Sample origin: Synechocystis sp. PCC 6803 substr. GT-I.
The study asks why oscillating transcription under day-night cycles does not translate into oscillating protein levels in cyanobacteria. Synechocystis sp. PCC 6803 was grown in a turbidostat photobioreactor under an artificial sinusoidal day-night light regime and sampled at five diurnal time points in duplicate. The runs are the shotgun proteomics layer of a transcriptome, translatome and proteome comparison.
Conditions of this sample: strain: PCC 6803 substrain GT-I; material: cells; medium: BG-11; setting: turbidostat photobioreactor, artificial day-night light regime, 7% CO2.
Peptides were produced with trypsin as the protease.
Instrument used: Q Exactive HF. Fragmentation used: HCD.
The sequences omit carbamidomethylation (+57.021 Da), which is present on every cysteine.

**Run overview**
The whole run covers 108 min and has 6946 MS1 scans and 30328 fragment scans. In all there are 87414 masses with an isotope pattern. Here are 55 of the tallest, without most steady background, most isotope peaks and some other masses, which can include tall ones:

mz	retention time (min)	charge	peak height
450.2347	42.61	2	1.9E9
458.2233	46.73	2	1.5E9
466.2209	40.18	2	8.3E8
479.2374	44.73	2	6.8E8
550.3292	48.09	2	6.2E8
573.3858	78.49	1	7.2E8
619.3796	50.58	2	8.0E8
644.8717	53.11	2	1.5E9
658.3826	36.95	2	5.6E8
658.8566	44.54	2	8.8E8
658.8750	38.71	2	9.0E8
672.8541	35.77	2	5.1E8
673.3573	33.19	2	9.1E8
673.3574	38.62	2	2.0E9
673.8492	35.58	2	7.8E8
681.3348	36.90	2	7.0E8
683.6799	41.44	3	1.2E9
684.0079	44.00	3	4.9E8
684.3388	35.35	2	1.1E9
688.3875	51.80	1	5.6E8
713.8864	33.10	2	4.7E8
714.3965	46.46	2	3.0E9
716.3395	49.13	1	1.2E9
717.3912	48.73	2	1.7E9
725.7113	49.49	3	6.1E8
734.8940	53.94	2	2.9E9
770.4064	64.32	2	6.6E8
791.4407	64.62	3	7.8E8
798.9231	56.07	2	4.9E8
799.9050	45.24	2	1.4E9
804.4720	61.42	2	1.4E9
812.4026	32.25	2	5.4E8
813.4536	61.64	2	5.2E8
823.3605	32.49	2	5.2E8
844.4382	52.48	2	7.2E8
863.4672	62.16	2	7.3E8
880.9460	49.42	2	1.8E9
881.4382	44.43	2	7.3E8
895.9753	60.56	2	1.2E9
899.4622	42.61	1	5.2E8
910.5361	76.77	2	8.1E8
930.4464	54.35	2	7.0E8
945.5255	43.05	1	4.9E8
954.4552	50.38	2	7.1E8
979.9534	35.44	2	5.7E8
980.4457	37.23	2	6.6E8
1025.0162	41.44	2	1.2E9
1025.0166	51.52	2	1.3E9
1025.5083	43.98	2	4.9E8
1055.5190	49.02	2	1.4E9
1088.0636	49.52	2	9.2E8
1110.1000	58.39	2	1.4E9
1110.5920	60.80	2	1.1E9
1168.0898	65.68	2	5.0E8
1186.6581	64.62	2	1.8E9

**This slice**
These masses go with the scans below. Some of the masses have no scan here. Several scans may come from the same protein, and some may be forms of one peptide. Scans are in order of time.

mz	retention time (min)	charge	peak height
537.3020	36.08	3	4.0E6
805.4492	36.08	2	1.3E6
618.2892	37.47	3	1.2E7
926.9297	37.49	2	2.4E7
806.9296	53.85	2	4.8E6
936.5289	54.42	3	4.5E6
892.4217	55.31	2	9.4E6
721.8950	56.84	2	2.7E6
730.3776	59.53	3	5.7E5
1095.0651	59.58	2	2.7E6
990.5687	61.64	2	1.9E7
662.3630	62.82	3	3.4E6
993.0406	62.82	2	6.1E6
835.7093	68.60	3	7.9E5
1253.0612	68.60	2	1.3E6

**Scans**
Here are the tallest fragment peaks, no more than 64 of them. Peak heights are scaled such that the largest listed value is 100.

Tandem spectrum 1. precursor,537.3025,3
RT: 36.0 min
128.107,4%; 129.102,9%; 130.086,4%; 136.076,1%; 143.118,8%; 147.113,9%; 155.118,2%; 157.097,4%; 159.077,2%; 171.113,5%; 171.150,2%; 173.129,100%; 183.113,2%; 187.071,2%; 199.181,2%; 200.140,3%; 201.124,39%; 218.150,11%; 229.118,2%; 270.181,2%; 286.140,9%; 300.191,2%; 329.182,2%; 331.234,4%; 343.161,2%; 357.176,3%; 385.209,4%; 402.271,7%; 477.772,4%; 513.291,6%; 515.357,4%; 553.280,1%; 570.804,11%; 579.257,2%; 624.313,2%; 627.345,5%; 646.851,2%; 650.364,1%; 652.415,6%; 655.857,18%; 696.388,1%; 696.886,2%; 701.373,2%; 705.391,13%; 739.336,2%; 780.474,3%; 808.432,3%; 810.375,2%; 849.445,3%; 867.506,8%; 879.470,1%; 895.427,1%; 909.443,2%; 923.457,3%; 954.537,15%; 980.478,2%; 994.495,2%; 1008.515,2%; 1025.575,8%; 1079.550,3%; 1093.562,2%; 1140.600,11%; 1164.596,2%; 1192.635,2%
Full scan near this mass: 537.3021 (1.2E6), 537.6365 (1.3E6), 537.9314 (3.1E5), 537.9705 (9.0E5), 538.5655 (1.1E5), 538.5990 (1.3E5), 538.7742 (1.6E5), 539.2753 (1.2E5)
Proposed sequence: TVVGLDASSQHLALAK - 99%
Protein: Slr1618 protein (slr1618, P72896)
Annotation:
a2: 173.129
b2: 201.124
y13++: 655.857
y9: 954.537
y14++: 705.391
y11++: 570.804
y2: 218.150
y11: 1140.600
y1: 147.113
y1-H2O: 129.102
internal GLD: 286.140
y8: 867.506
internal GL-CO: 143.118
y10: 1025.575
y4: 402.271
y10++: 513.291
y6: 652.415
y12++: 627.345
internal GL: 171.113
y1-NH3: 130.086
y3: 331.234
internal VGLD: 385.209
y9++: 477.772
internal VG: 157.097
y5: 515.357
y2-H2O: 200.140
internal GLDA: 357.176
y7: 780.474
internal VGL: 270.181
b3: 300.191
internal LD: 229.118
internal DA: 187.071
y14-H2O++ M+1: 696.886
internal AS: 159.077
b2-H2O: 183.113
y13-H2O++: 646.851
y14-H2O++: 696.388

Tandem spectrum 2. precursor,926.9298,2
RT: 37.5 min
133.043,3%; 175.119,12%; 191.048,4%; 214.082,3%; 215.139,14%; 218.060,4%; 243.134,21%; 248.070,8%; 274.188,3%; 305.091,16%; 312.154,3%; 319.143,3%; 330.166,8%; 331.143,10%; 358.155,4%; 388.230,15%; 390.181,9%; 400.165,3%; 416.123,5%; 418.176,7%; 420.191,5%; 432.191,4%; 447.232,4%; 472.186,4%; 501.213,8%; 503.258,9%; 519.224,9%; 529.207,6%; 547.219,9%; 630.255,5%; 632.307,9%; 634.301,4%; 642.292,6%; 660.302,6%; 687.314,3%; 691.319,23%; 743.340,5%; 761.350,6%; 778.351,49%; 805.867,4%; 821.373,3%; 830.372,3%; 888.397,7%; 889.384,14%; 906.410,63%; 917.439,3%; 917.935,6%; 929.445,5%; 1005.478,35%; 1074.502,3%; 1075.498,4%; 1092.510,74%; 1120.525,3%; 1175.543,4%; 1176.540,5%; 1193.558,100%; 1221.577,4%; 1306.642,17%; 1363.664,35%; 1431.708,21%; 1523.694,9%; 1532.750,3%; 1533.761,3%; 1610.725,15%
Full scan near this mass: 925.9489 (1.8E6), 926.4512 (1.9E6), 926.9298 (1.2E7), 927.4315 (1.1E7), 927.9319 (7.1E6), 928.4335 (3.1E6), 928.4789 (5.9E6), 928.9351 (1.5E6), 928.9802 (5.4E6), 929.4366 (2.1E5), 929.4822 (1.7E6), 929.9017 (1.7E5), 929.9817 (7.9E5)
Proposed sequence: LESCGLTSVQSGMDNVR - 99%
Protein: Ferredoxin--nitrite reductase (nirA, Q55366)
Annotation:
y11: 1193.558
y10: 1092.510
y8: 906.410
y7: 778.351
y9: 1005.478
y13: 1363.664
y6: 691.319
b2: 243.134
y12: 1306.642
internal SCG: 305.091
y3: 388.230
y15: 1610.725
y8-NH3: 889.384
a2: 215.139
y1: 175.119
internal CGL: 331.143
b5: 547.219
a5: 519.224
y14: 1523.694
y4: 503.258
a6: 632.307
internal SC: 248.070
b3: 330.166
y8-H2O: 888.397
internal SCGL: 418.176
b5-H2O: 529.207
b6-H2O: 642.292
b7: 761.350
b6: 660.302
b7-H2O: 743.340
y11-NH3: 1176.540
b9-H2O: 929.445
y10-H2O M+1: 1075.498
y11-H2O: 1175.543
b4-H2O: 472.186
y5: 634.301
y15++: 805.867
internal CGLT: 432.191
internal CG: 218.060
y2: 274.188
y10-H2O: 1074.502
b8-H2O: 830.372
C(cam) immonium: 133.043
b3-H2O: 312.154

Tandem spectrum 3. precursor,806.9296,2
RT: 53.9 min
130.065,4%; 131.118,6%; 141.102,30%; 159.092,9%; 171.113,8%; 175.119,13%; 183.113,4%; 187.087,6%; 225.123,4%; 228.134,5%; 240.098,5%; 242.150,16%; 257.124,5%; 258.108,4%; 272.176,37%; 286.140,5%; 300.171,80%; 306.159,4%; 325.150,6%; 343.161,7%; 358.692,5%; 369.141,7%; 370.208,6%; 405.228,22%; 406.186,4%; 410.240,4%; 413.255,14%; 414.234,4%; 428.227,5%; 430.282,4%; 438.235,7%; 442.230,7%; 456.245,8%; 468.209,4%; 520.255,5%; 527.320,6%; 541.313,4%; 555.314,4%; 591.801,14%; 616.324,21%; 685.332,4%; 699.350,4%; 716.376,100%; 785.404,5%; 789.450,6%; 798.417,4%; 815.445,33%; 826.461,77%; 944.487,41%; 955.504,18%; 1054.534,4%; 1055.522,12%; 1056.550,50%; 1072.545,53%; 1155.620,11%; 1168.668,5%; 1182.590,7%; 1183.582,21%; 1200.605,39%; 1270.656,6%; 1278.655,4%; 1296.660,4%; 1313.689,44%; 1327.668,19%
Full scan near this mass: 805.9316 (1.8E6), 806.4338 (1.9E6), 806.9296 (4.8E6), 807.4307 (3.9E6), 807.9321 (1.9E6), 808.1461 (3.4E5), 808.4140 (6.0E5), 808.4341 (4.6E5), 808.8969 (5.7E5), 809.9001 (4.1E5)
Proposed sequence: IWLQQEVPVDVMR - 99%
Protein: Shikimate dehydrogenase (NADP(+)) (aroE, P74591)
Annotation:
y6: 716.376
b2: 300.171
y9: 1072.545
y11: 1313.689
y8: 944.487
y10: 1200.605
a2: 272.176
y7: 815.445
y3: 405.228
y10-NH3: 1183.582
internal LQ: 242.150
b3: 413.255
y10-H2O++: 591.801
y1: 175.119
y9-NH3: 1055.522
W immonium: 159.092
y10-H2O: 1182.590
internal LQQ: 370.208
internal QE-H2O: 240.098
internal WLQ: 428.227
internal QQ: 257.124
y4: 520.255
y6++: 358.692
b4: 541.313
y2: 306.159
b6: 798.417
y11-NH3: 1296.660
y9-H2O: 1054.534
y6-NH3: 699.350
internal QE: 258.108

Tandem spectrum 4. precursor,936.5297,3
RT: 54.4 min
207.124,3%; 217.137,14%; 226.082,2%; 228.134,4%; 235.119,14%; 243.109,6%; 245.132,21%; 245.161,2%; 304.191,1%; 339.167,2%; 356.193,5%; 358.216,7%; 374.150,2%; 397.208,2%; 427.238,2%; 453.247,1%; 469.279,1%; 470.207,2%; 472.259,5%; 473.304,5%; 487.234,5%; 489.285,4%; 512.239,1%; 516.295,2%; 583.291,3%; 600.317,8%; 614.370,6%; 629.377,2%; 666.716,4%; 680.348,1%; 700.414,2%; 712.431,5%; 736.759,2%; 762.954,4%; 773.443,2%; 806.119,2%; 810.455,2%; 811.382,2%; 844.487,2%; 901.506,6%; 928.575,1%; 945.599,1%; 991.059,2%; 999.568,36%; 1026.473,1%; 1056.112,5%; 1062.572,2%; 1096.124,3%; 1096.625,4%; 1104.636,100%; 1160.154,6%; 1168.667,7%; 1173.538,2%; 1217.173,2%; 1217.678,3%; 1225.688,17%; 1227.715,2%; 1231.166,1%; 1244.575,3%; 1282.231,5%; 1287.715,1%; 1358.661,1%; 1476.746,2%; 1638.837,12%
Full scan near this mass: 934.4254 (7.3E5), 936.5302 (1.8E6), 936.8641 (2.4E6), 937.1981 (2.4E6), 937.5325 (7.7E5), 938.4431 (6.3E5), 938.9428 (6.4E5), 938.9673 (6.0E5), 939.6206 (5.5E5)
Proposed sequence: MLINQPLPVNYTPVPGQPPPIRLPR - 99%
Protein: Slr1263 protein (slr1263, P73803)
Annotation:
y20++: 1104.636
y18++: 999.568
b2: 245.132
y22++: 1225.688
a2: 217.137
b5: 600.317
b3: 358.216
y21++: 1168.667
internal NQ: 243.109
y21-NH3++: 1160.154
y16++: 901.506
y11++: 614.370
y13++: 712.431
y8++: 473.304
internal INQ: 356.193
y19++: 1056.112
b4: 472.259
y23++: 1282.231
y14++: 762.954
y20-NH3++ M+1: 1096.625
internal IN: 228.134
b5-NH3: 583.291
y22-NH3++ M+1: 1217.678
y20-NH3++: 1096.124
y15++: 844.487
y22-NH3++: 1217.173
y18-NH3++: 991.059
b7: 810.455
internal INQP: 453.247
y8: 945.599
y8-NH3: 928.575
b6-NH3: 680.348
internal LINQ: 469.279

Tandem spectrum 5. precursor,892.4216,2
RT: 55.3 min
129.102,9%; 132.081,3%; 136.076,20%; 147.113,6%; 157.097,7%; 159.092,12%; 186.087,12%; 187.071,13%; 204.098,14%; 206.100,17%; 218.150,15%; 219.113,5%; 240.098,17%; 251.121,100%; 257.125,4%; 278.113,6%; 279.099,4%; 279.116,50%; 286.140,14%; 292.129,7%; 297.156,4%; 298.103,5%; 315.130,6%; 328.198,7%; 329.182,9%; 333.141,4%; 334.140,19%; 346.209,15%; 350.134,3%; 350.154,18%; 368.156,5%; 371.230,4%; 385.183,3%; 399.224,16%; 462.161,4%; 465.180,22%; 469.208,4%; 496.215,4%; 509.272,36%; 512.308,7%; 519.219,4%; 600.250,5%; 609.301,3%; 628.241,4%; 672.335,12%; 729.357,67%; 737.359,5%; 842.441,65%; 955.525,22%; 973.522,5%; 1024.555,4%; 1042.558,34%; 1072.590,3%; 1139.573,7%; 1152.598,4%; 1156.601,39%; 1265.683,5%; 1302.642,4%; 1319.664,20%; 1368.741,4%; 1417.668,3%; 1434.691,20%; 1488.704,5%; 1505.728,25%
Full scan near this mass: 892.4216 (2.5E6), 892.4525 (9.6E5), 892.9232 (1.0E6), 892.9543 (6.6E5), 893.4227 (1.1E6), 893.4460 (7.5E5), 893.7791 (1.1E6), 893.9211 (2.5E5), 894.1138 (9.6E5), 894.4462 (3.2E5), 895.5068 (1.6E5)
Proposed sequence: MFADYNSILGYYQAK - 99%
Protein: Slr1618 protein (slr1618, P72896)
Annotation:
a2: 251.121
y6: 729.357
y7: 842.441
b2: 279.116
y10: 1156.601
y4: 509.272
y9: 1042.558
y13: 1505.728
y8: 955.525
b4: 465.180
y12: 1434.691
Y immonium: 136.076
y11: 1319.664
internal FAD: 334.140
b3: 350.154
y3: 346.209
y2: 218.150
internal AD: 187.071
y5: 672.335
y3-NH3: 329.182
y1-H2O: 129.102
internal YQ: 292.129
y3-H2O: 328.198
y10-NH3: 1139.573
y1: 147.113
internal YN: 278.113
a5: 600.250
internal FA: 219.113
y13-NH3: 1488.704
y9-H2O: 1024.555
internal DY: 279.099
b5: 628.241
internal SILG: 371.230
y11-NH3: 1302.642
y12-NH3: 1417.668
internal ADY: 350.134

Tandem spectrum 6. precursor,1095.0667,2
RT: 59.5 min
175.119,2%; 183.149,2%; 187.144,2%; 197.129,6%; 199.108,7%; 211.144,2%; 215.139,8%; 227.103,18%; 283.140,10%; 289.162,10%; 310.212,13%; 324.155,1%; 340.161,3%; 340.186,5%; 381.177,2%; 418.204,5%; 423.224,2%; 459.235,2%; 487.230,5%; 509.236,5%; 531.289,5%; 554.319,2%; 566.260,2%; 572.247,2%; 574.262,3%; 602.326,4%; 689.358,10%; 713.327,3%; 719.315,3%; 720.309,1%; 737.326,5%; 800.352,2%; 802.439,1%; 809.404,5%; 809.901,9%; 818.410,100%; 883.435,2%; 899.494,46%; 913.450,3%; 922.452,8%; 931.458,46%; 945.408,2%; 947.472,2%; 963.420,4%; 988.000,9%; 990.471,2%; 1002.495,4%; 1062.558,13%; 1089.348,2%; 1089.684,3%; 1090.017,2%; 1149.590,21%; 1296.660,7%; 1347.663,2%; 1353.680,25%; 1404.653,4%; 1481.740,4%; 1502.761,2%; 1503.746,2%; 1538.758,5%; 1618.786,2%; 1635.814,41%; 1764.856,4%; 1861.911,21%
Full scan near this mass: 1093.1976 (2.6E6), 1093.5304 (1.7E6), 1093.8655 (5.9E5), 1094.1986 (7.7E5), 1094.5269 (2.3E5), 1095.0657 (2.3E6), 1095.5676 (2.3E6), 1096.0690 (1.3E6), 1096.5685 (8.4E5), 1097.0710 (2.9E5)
Proposed sequence: LTIPEPGQGFSYPISALEGGR - 99%
Protein: Slr1263 protein (slr1263, P73803)
Annotation:
y16++: 818.410
y9: 899.494
y18++: 931.458
y16: 1635.814
y13: 1353.680
y18: 1861.911
y11: 1149.590
internal PE: 227.103
b3-H2O: 310.212
y10: 1062.558
y7: 689.358
internal PGQ: 283.140
y3: 289.162
y16-NH3++: 809.901
y19++: 988.000
y18-H2O++: 922.452
b2: 215.139
y12: 1296.660
internal PE-CO: 199.108
b2-H2O: 197.129
y15: 1538.758
internal PEPGQ: 509.236
internal PGQGF: 487.230
y5: 531.289
y16-H2O++: 809.404
y4: 418.204
internal IPE: 340.186
y6: 602.326
y17: 1764.856
y14: 1481.740
internal PGQGFS: 574.262
internal PGQG: 340.161
b5: 554.319
internal IP: 211.144
internal PEPG: 381.177
y1: 175.119
y16-NH3: 1618.786
a2: 187.144
internal IP-CO: 183.149
internal PEPGQG: 566.260
y8: 802.439
internal PEP: 324.155

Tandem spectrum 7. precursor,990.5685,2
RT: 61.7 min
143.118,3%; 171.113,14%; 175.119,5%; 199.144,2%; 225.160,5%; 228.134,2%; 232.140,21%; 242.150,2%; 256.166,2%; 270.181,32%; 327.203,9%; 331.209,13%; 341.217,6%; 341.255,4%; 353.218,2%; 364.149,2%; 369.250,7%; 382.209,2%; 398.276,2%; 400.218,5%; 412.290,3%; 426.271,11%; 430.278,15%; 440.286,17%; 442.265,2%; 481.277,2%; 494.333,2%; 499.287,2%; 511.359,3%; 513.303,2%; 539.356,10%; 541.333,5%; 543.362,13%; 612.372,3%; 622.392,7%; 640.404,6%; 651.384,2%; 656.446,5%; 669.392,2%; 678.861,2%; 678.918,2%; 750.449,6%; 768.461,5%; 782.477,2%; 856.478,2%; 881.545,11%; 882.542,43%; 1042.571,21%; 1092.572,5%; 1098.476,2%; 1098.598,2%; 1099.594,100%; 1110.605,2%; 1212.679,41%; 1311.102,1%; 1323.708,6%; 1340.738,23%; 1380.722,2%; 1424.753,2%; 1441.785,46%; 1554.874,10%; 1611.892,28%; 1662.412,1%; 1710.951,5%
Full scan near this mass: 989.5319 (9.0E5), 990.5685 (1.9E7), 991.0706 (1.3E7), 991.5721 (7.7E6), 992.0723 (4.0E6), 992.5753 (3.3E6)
Proposed sequence: AVVVGLTQLGCPEIIVVGR - 99%
Protein: Shikimate dehydrogenase (NADP(+)) (aroE, P74591)
Annotation:
y10: 1099.594
y13: 1441.785
y8: 882.542
y11: 1212.679
b3: 270.181
y15: 1611.892
y12: 1340.738
y9: 1042.571
y2: 232.140
y4: 430.278
b2: 171.113
y3: 331.209
y5: 543.362
b5: 426.271
b9: 881.545
y14: 1554.874
b6: 539.356
b4: 369.250
b7-H2O: 622.392
y12-NH3: 1323.708
b7: 640.404
b8-H2O: 750.449
y6: 656.446
b8: 768.461
y1: 175.119
y16: 1710.951
internal GLTQ: 400.218
a4: 341.255
a6: 511.359
a2: 143.118
internal VVG: 256.166
internal QL: 242.150
a5: 398.276
b11: 1098.598
internal VV: 199.144
y13-NH3: 1424.753

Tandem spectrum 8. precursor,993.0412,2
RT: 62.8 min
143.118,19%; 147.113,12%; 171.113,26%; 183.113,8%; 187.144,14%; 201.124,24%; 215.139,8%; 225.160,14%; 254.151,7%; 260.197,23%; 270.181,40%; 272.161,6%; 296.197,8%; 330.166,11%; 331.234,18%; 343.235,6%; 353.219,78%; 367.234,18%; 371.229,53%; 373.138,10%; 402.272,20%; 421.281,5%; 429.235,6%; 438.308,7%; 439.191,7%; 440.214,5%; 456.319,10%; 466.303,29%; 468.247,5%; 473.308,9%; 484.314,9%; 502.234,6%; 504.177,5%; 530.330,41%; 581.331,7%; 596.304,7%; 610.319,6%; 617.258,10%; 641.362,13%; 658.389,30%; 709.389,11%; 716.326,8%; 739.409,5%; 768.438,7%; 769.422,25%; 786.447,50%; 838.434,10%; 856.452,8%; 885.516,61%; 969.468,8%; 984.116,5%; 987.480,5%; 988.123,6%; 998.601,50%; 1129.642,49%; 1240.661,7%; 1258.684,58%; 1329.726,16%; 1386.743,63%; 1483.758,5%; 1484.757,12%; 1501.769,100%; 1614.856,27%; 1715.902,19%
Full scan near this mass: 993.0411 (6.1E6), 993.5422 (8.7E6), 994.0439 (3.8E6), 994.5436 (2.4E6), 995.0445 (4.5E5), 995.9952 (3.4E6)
Proposed sequence: GLVTIDGAEMLVQQGAAALK - 99%
Protein: Shikimate dehydrogenase (NADP(+)) (aroE, P74591)
Annotation:
y15: 1501.769
b4-H2O: 353.219
y14: 1386.743
y9: 885.516
y12: 1258.684
b4: 371.229
y8: 786.447
y10: 998.601
y11: 1129.642
y6: 530.330
b3: 270.181
y7: 658.389
b5-H2O: 466.303
y16: 1614.856
b2: 171.113
y8-NH3: 769.422
internal VT: 201.124
y2: 260.197
y4: 402.272
a2: 143.118
y17: 1715.902
y3: 331.234
y13: 1329.726
internal TI-CO: 187.144
y7-NH3: 641.362
y1: 147.113
internal TID: 330.166
b8-H2O: 709.389
b9-H2O: 838.434
internal DGAE: 373.138
a5: 456.319
y5: 473.308
b5: 484.314
internal TI: 215.139
b10-H2O: 969.468
internal VT-H2O: 183.113
b6-H2O: 581.331
internal VTID: 429.235
a4: 343.235
b10: 987.480
y15-H2O: 1483.758

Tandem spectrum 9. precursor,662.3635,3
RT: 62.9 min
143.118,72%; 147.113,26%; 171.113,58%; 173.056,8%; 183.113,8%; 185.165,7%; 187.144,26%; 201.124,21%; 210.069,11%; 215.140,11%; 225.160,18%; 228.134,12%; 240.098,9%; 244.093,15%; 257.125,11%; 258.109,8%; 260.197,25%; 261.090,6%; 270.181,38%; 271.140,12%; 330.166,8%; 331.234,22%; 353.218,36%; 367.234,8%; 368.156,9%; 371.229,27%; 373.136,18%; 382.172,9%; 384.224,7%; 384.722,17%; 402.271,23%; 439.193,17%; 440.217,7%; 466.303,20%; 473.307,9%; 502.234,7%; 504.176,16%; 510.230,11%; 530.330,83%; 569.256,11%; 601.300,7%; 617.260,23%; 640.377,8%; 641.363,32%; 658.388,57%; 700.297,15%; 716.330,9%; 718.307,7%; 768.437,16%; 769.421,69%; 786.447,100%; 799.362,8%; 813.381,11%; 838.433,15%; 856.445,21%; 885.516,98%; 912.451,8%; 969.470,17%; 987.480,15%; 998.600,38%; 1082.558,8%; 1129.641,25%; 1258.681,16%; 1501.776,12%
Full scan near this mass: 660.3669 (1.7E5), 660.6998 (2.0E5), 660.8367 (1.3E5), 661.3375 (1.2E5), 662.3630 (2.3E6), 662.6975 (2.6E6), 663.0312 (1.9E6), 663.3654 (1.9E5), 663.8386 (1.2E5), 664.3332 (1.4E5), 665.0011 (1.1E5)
The same neutral mass as scan 8, in a different charge state and at about the same time. Shared peaks include that scan's y6, y7, y8, y9, y10, y11, y12 and y15.
Proposed sequence: GLVTIDGAEMLVQQGAAALK - 99%
Protein: Shikimate dehydrogenase (NADP(+)) (aroE, P74591)
Annotation:
y8: 786.447
y9: 885.516
y6: 530.330
a2: 143.118
y8-NH3: 769.421
b2: 171.113
y7: 658.388
b3: 270.181
y10: 998.600
b4-H2O: 353.218
y7-NH3: 641.363
b4: 371.229
y1: 147.113
internal TI-CO: 187.144
y11: 1129.641
y2: 260.197
y4: 402.271
y3: 331.234
internal VT: 201.124
b9: 856.445
b5-H2O: 466.303
internal DGAE: 373.136
b10-H2O: 969.470
y12: 1258.681
b10: 987.480
b9-H2O: 838.433
internal DGA: 244.093
internal GAAA: 271.140
y15: 1501.776
internal VQ: 228.134
internal QQ: 257.125
internal TI: 215.140
y5: 473.307
internal GAE-H2O: 240.098
internal GAE: 258.109
internal TID: 330.166
internal VT-H2O: 183.113
b11-H2O: 1082.558
internal DG: 173.056
internal EM: 261.090

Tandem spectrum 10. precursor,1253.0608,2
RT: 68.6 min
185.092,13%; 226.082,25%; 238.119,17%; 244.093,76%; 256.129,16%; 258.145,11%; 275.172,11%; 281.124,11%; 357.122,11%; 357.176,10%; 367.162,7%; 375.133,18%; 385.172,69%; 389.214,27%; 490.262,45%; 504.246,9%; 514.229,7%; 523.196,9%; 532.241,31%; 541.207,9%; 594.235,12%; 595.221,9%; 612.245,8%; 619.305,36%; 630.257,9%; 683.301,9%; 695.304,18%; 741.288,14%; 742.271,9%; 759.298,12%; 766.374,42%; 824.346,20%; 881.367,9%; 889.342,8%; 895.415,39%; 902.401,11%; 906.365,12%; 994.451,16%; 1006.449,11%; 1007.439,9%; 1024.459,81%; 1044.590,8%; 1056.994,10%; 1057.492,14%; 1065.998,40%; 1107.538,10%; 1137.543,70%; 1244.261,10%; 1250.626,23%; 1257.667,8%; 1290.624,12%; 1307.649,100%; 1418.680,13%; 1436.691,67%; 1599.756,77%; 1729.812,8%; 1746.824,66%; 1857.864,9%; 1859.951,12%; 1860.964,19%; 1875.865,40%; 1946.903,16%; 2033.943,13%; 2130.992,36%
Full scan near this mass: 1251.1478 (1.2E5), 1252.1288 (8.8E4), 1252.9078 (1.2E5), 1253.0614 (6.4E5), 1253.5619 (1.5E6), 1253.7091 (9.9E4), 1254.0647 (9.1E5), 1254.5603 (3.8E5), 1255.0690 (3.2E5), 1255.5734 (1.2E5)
Proposed sequence: ENMPSAEFYEGLIEEFETNQK - 99%
Protein: Slr1618 protein (slr1618, P72896)
Annotation:
y11: 1307.649
y8: 1024.459
y13: 1599.756
b2: 244.093
y9: 1137.543
internal PSAE: 385.172
y12: 1436.691
y14: 1746.824
y4: 490.262
y6: 766.374
y18++: 1065.998
y15: 1875.865
y7: 895.415
y18: 2130.992
y5: 619.305
internal PSAEF: 532.241
y3: 389.214
b2-H2O: 226.082
y10: 1250.626
b3: 375.133
internal PSAEFY: 695.304
internal PSA-H2O: 238.119
y16: 1946.903
internal PSA: 256.129
y18-NH3++: 1057.492
b7-H2O: 741.288
y17: 2033.943
y12-H2O: 1418.680
internal PS: 185.092
b8: 906.365
b7: 759.298
y11-NH3: 1290.624
y8-H2O: 1006.449
b3-H2O: 357.122
y2-NH3: 258.145
y2: 275.172
y18-H2O++: 1056.994
b6: 630.257
b7-NH3: 742.271
y8-NH3: 1007.439
y15-H2O: 1857.864
b5-H2O: 541.207
b6-H2O: 612.245
b8-NH3: 889.342

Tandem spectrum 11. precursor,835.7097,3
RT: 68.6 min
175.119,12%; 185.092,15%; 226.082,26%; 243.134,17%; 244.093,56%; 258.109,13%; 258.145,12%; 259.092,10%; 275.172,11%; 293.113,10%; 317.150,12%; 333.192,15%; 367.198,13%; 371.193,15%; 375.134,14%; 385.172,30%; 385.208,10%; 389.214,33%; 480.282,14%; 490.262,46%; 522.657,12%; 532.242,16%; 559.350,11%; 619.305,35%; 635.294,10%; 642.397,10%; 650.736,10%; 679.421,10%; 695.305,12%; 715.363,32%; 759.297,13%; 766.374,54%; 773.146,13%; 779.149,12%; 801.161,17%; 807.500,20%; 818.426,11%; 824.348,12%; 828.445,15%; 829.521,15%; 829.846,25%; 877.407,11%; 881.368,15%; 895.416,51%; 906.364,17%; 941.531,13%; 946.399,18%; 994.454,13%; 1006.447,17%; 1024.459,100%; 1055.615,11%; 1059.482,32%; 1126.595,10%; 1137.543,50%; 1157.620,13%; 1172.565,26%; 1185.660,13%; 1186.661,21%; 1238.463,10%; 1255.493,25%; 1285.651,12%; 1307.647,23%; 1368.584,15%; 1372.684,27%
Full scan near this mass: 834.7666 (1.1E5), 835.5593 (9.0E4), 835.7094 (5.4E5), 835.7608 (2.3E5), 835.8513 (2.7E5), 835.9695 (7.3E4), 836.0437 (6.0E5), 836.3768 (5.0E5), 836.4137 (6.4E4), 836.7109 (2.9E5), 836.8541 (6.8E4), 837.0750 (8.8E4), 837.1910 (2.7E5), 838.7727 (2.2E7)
The same neutral mass as scan 10, at another charge and at about the same time. Shared peaks include that scan's y3, y4, y5, y6, y7, y8, y9 and y11.
Proposed sequence: ENMPSAEFYEGLIEEFETNQK - 99%
Protein: Slr1618 protein (slr1618, P72896)
Annotation:
y8: 1024.459
b2: 244.093
y6: 766.374
y7: 895.416
y9: 1137.543
y4: 490.262
y5: 619.305
y3: 389.214
internal PSAE: 385.172
b2-H2O: 226.082
b11: 1255.493
y11: 1307.647
b8: 906.364
internal IE: 243.134
y8-H2O: 1006.447
internal PSAEF: 532.242
internal PS: 185.092
b12: 1368.584
b3: 375.134
b7: 759.297
internal PSAEFY: 695.305
y2-NH3: 258.145
y2: 275.172
y7-H2O: 877.407
internal EE: 259.092
internal YE: 293.113
b11-NH3: 1238.463

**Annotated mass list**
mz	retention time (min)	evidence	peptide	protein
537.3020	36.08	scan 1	TVVGLDASSQHLALAK	Slr1618 protein (P72896)
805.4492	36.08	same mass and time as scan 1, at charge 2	TVVGLDASSQHLALAK	Slr1618 protein (P72896)
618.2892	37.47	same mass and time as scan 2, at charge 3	LESCGLTSVQSGMDNVR	nirA
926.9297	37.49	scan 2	LESCGLTSVQSGMDNVR	nirA
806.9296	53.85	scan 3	IWLQQEVPVDVMR	aroE
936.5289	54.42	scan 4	MLINQPLPVNYTPVPGQPPPIRLPR	Slr1263 protein (P73803)
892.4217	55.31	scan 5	MFADYNSILGYYQAK	Slr1618 protein (P72896)
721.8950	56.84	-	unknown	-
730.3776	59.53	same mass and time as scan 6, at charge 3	LTIPEPGQGFSYPISALEGGR	Slr1263 protein (P73803)
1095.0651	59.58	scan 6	LTIPEPGQGFSYPISALEGGR	Slr1263 protein (P73803)
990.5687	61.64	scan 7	AVVVGLTQLGCPEIIVVGR	aroE
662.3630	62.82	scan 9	GLVTIDGAEMLVQQGAAALK	aroE
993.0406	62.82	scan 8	GLVTIDGAEMLVQQGAAALK	aroE
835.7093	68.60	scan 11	ENMPSAEFYEGLIEEFETNQK	Slr1618 protein (P72896)
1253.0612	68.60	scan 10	ENMPSAEFYEGLIEEFETNQK	Slr1618 protein (P72896)

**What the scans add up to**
- Scans 1, 5, 10 and 11: 3 peptides of Slr1618 protein (slr1618, P72896). These scans cover residues 20-34 and 65-101 of its 261 residues.
- Scans 3, 7, 8 and 9: 3 peptides of Shikimate dehydrogenase (NADP(+)) (aroE, P74591). These scans cover residues 139-157 and 247-279 of its 290 residues.
- Scans 4 and 6: 2 peptides of Slr1263 protein (slr1263, P73803). These scans cover residues 194-218 and 307-327 of its 470 residues.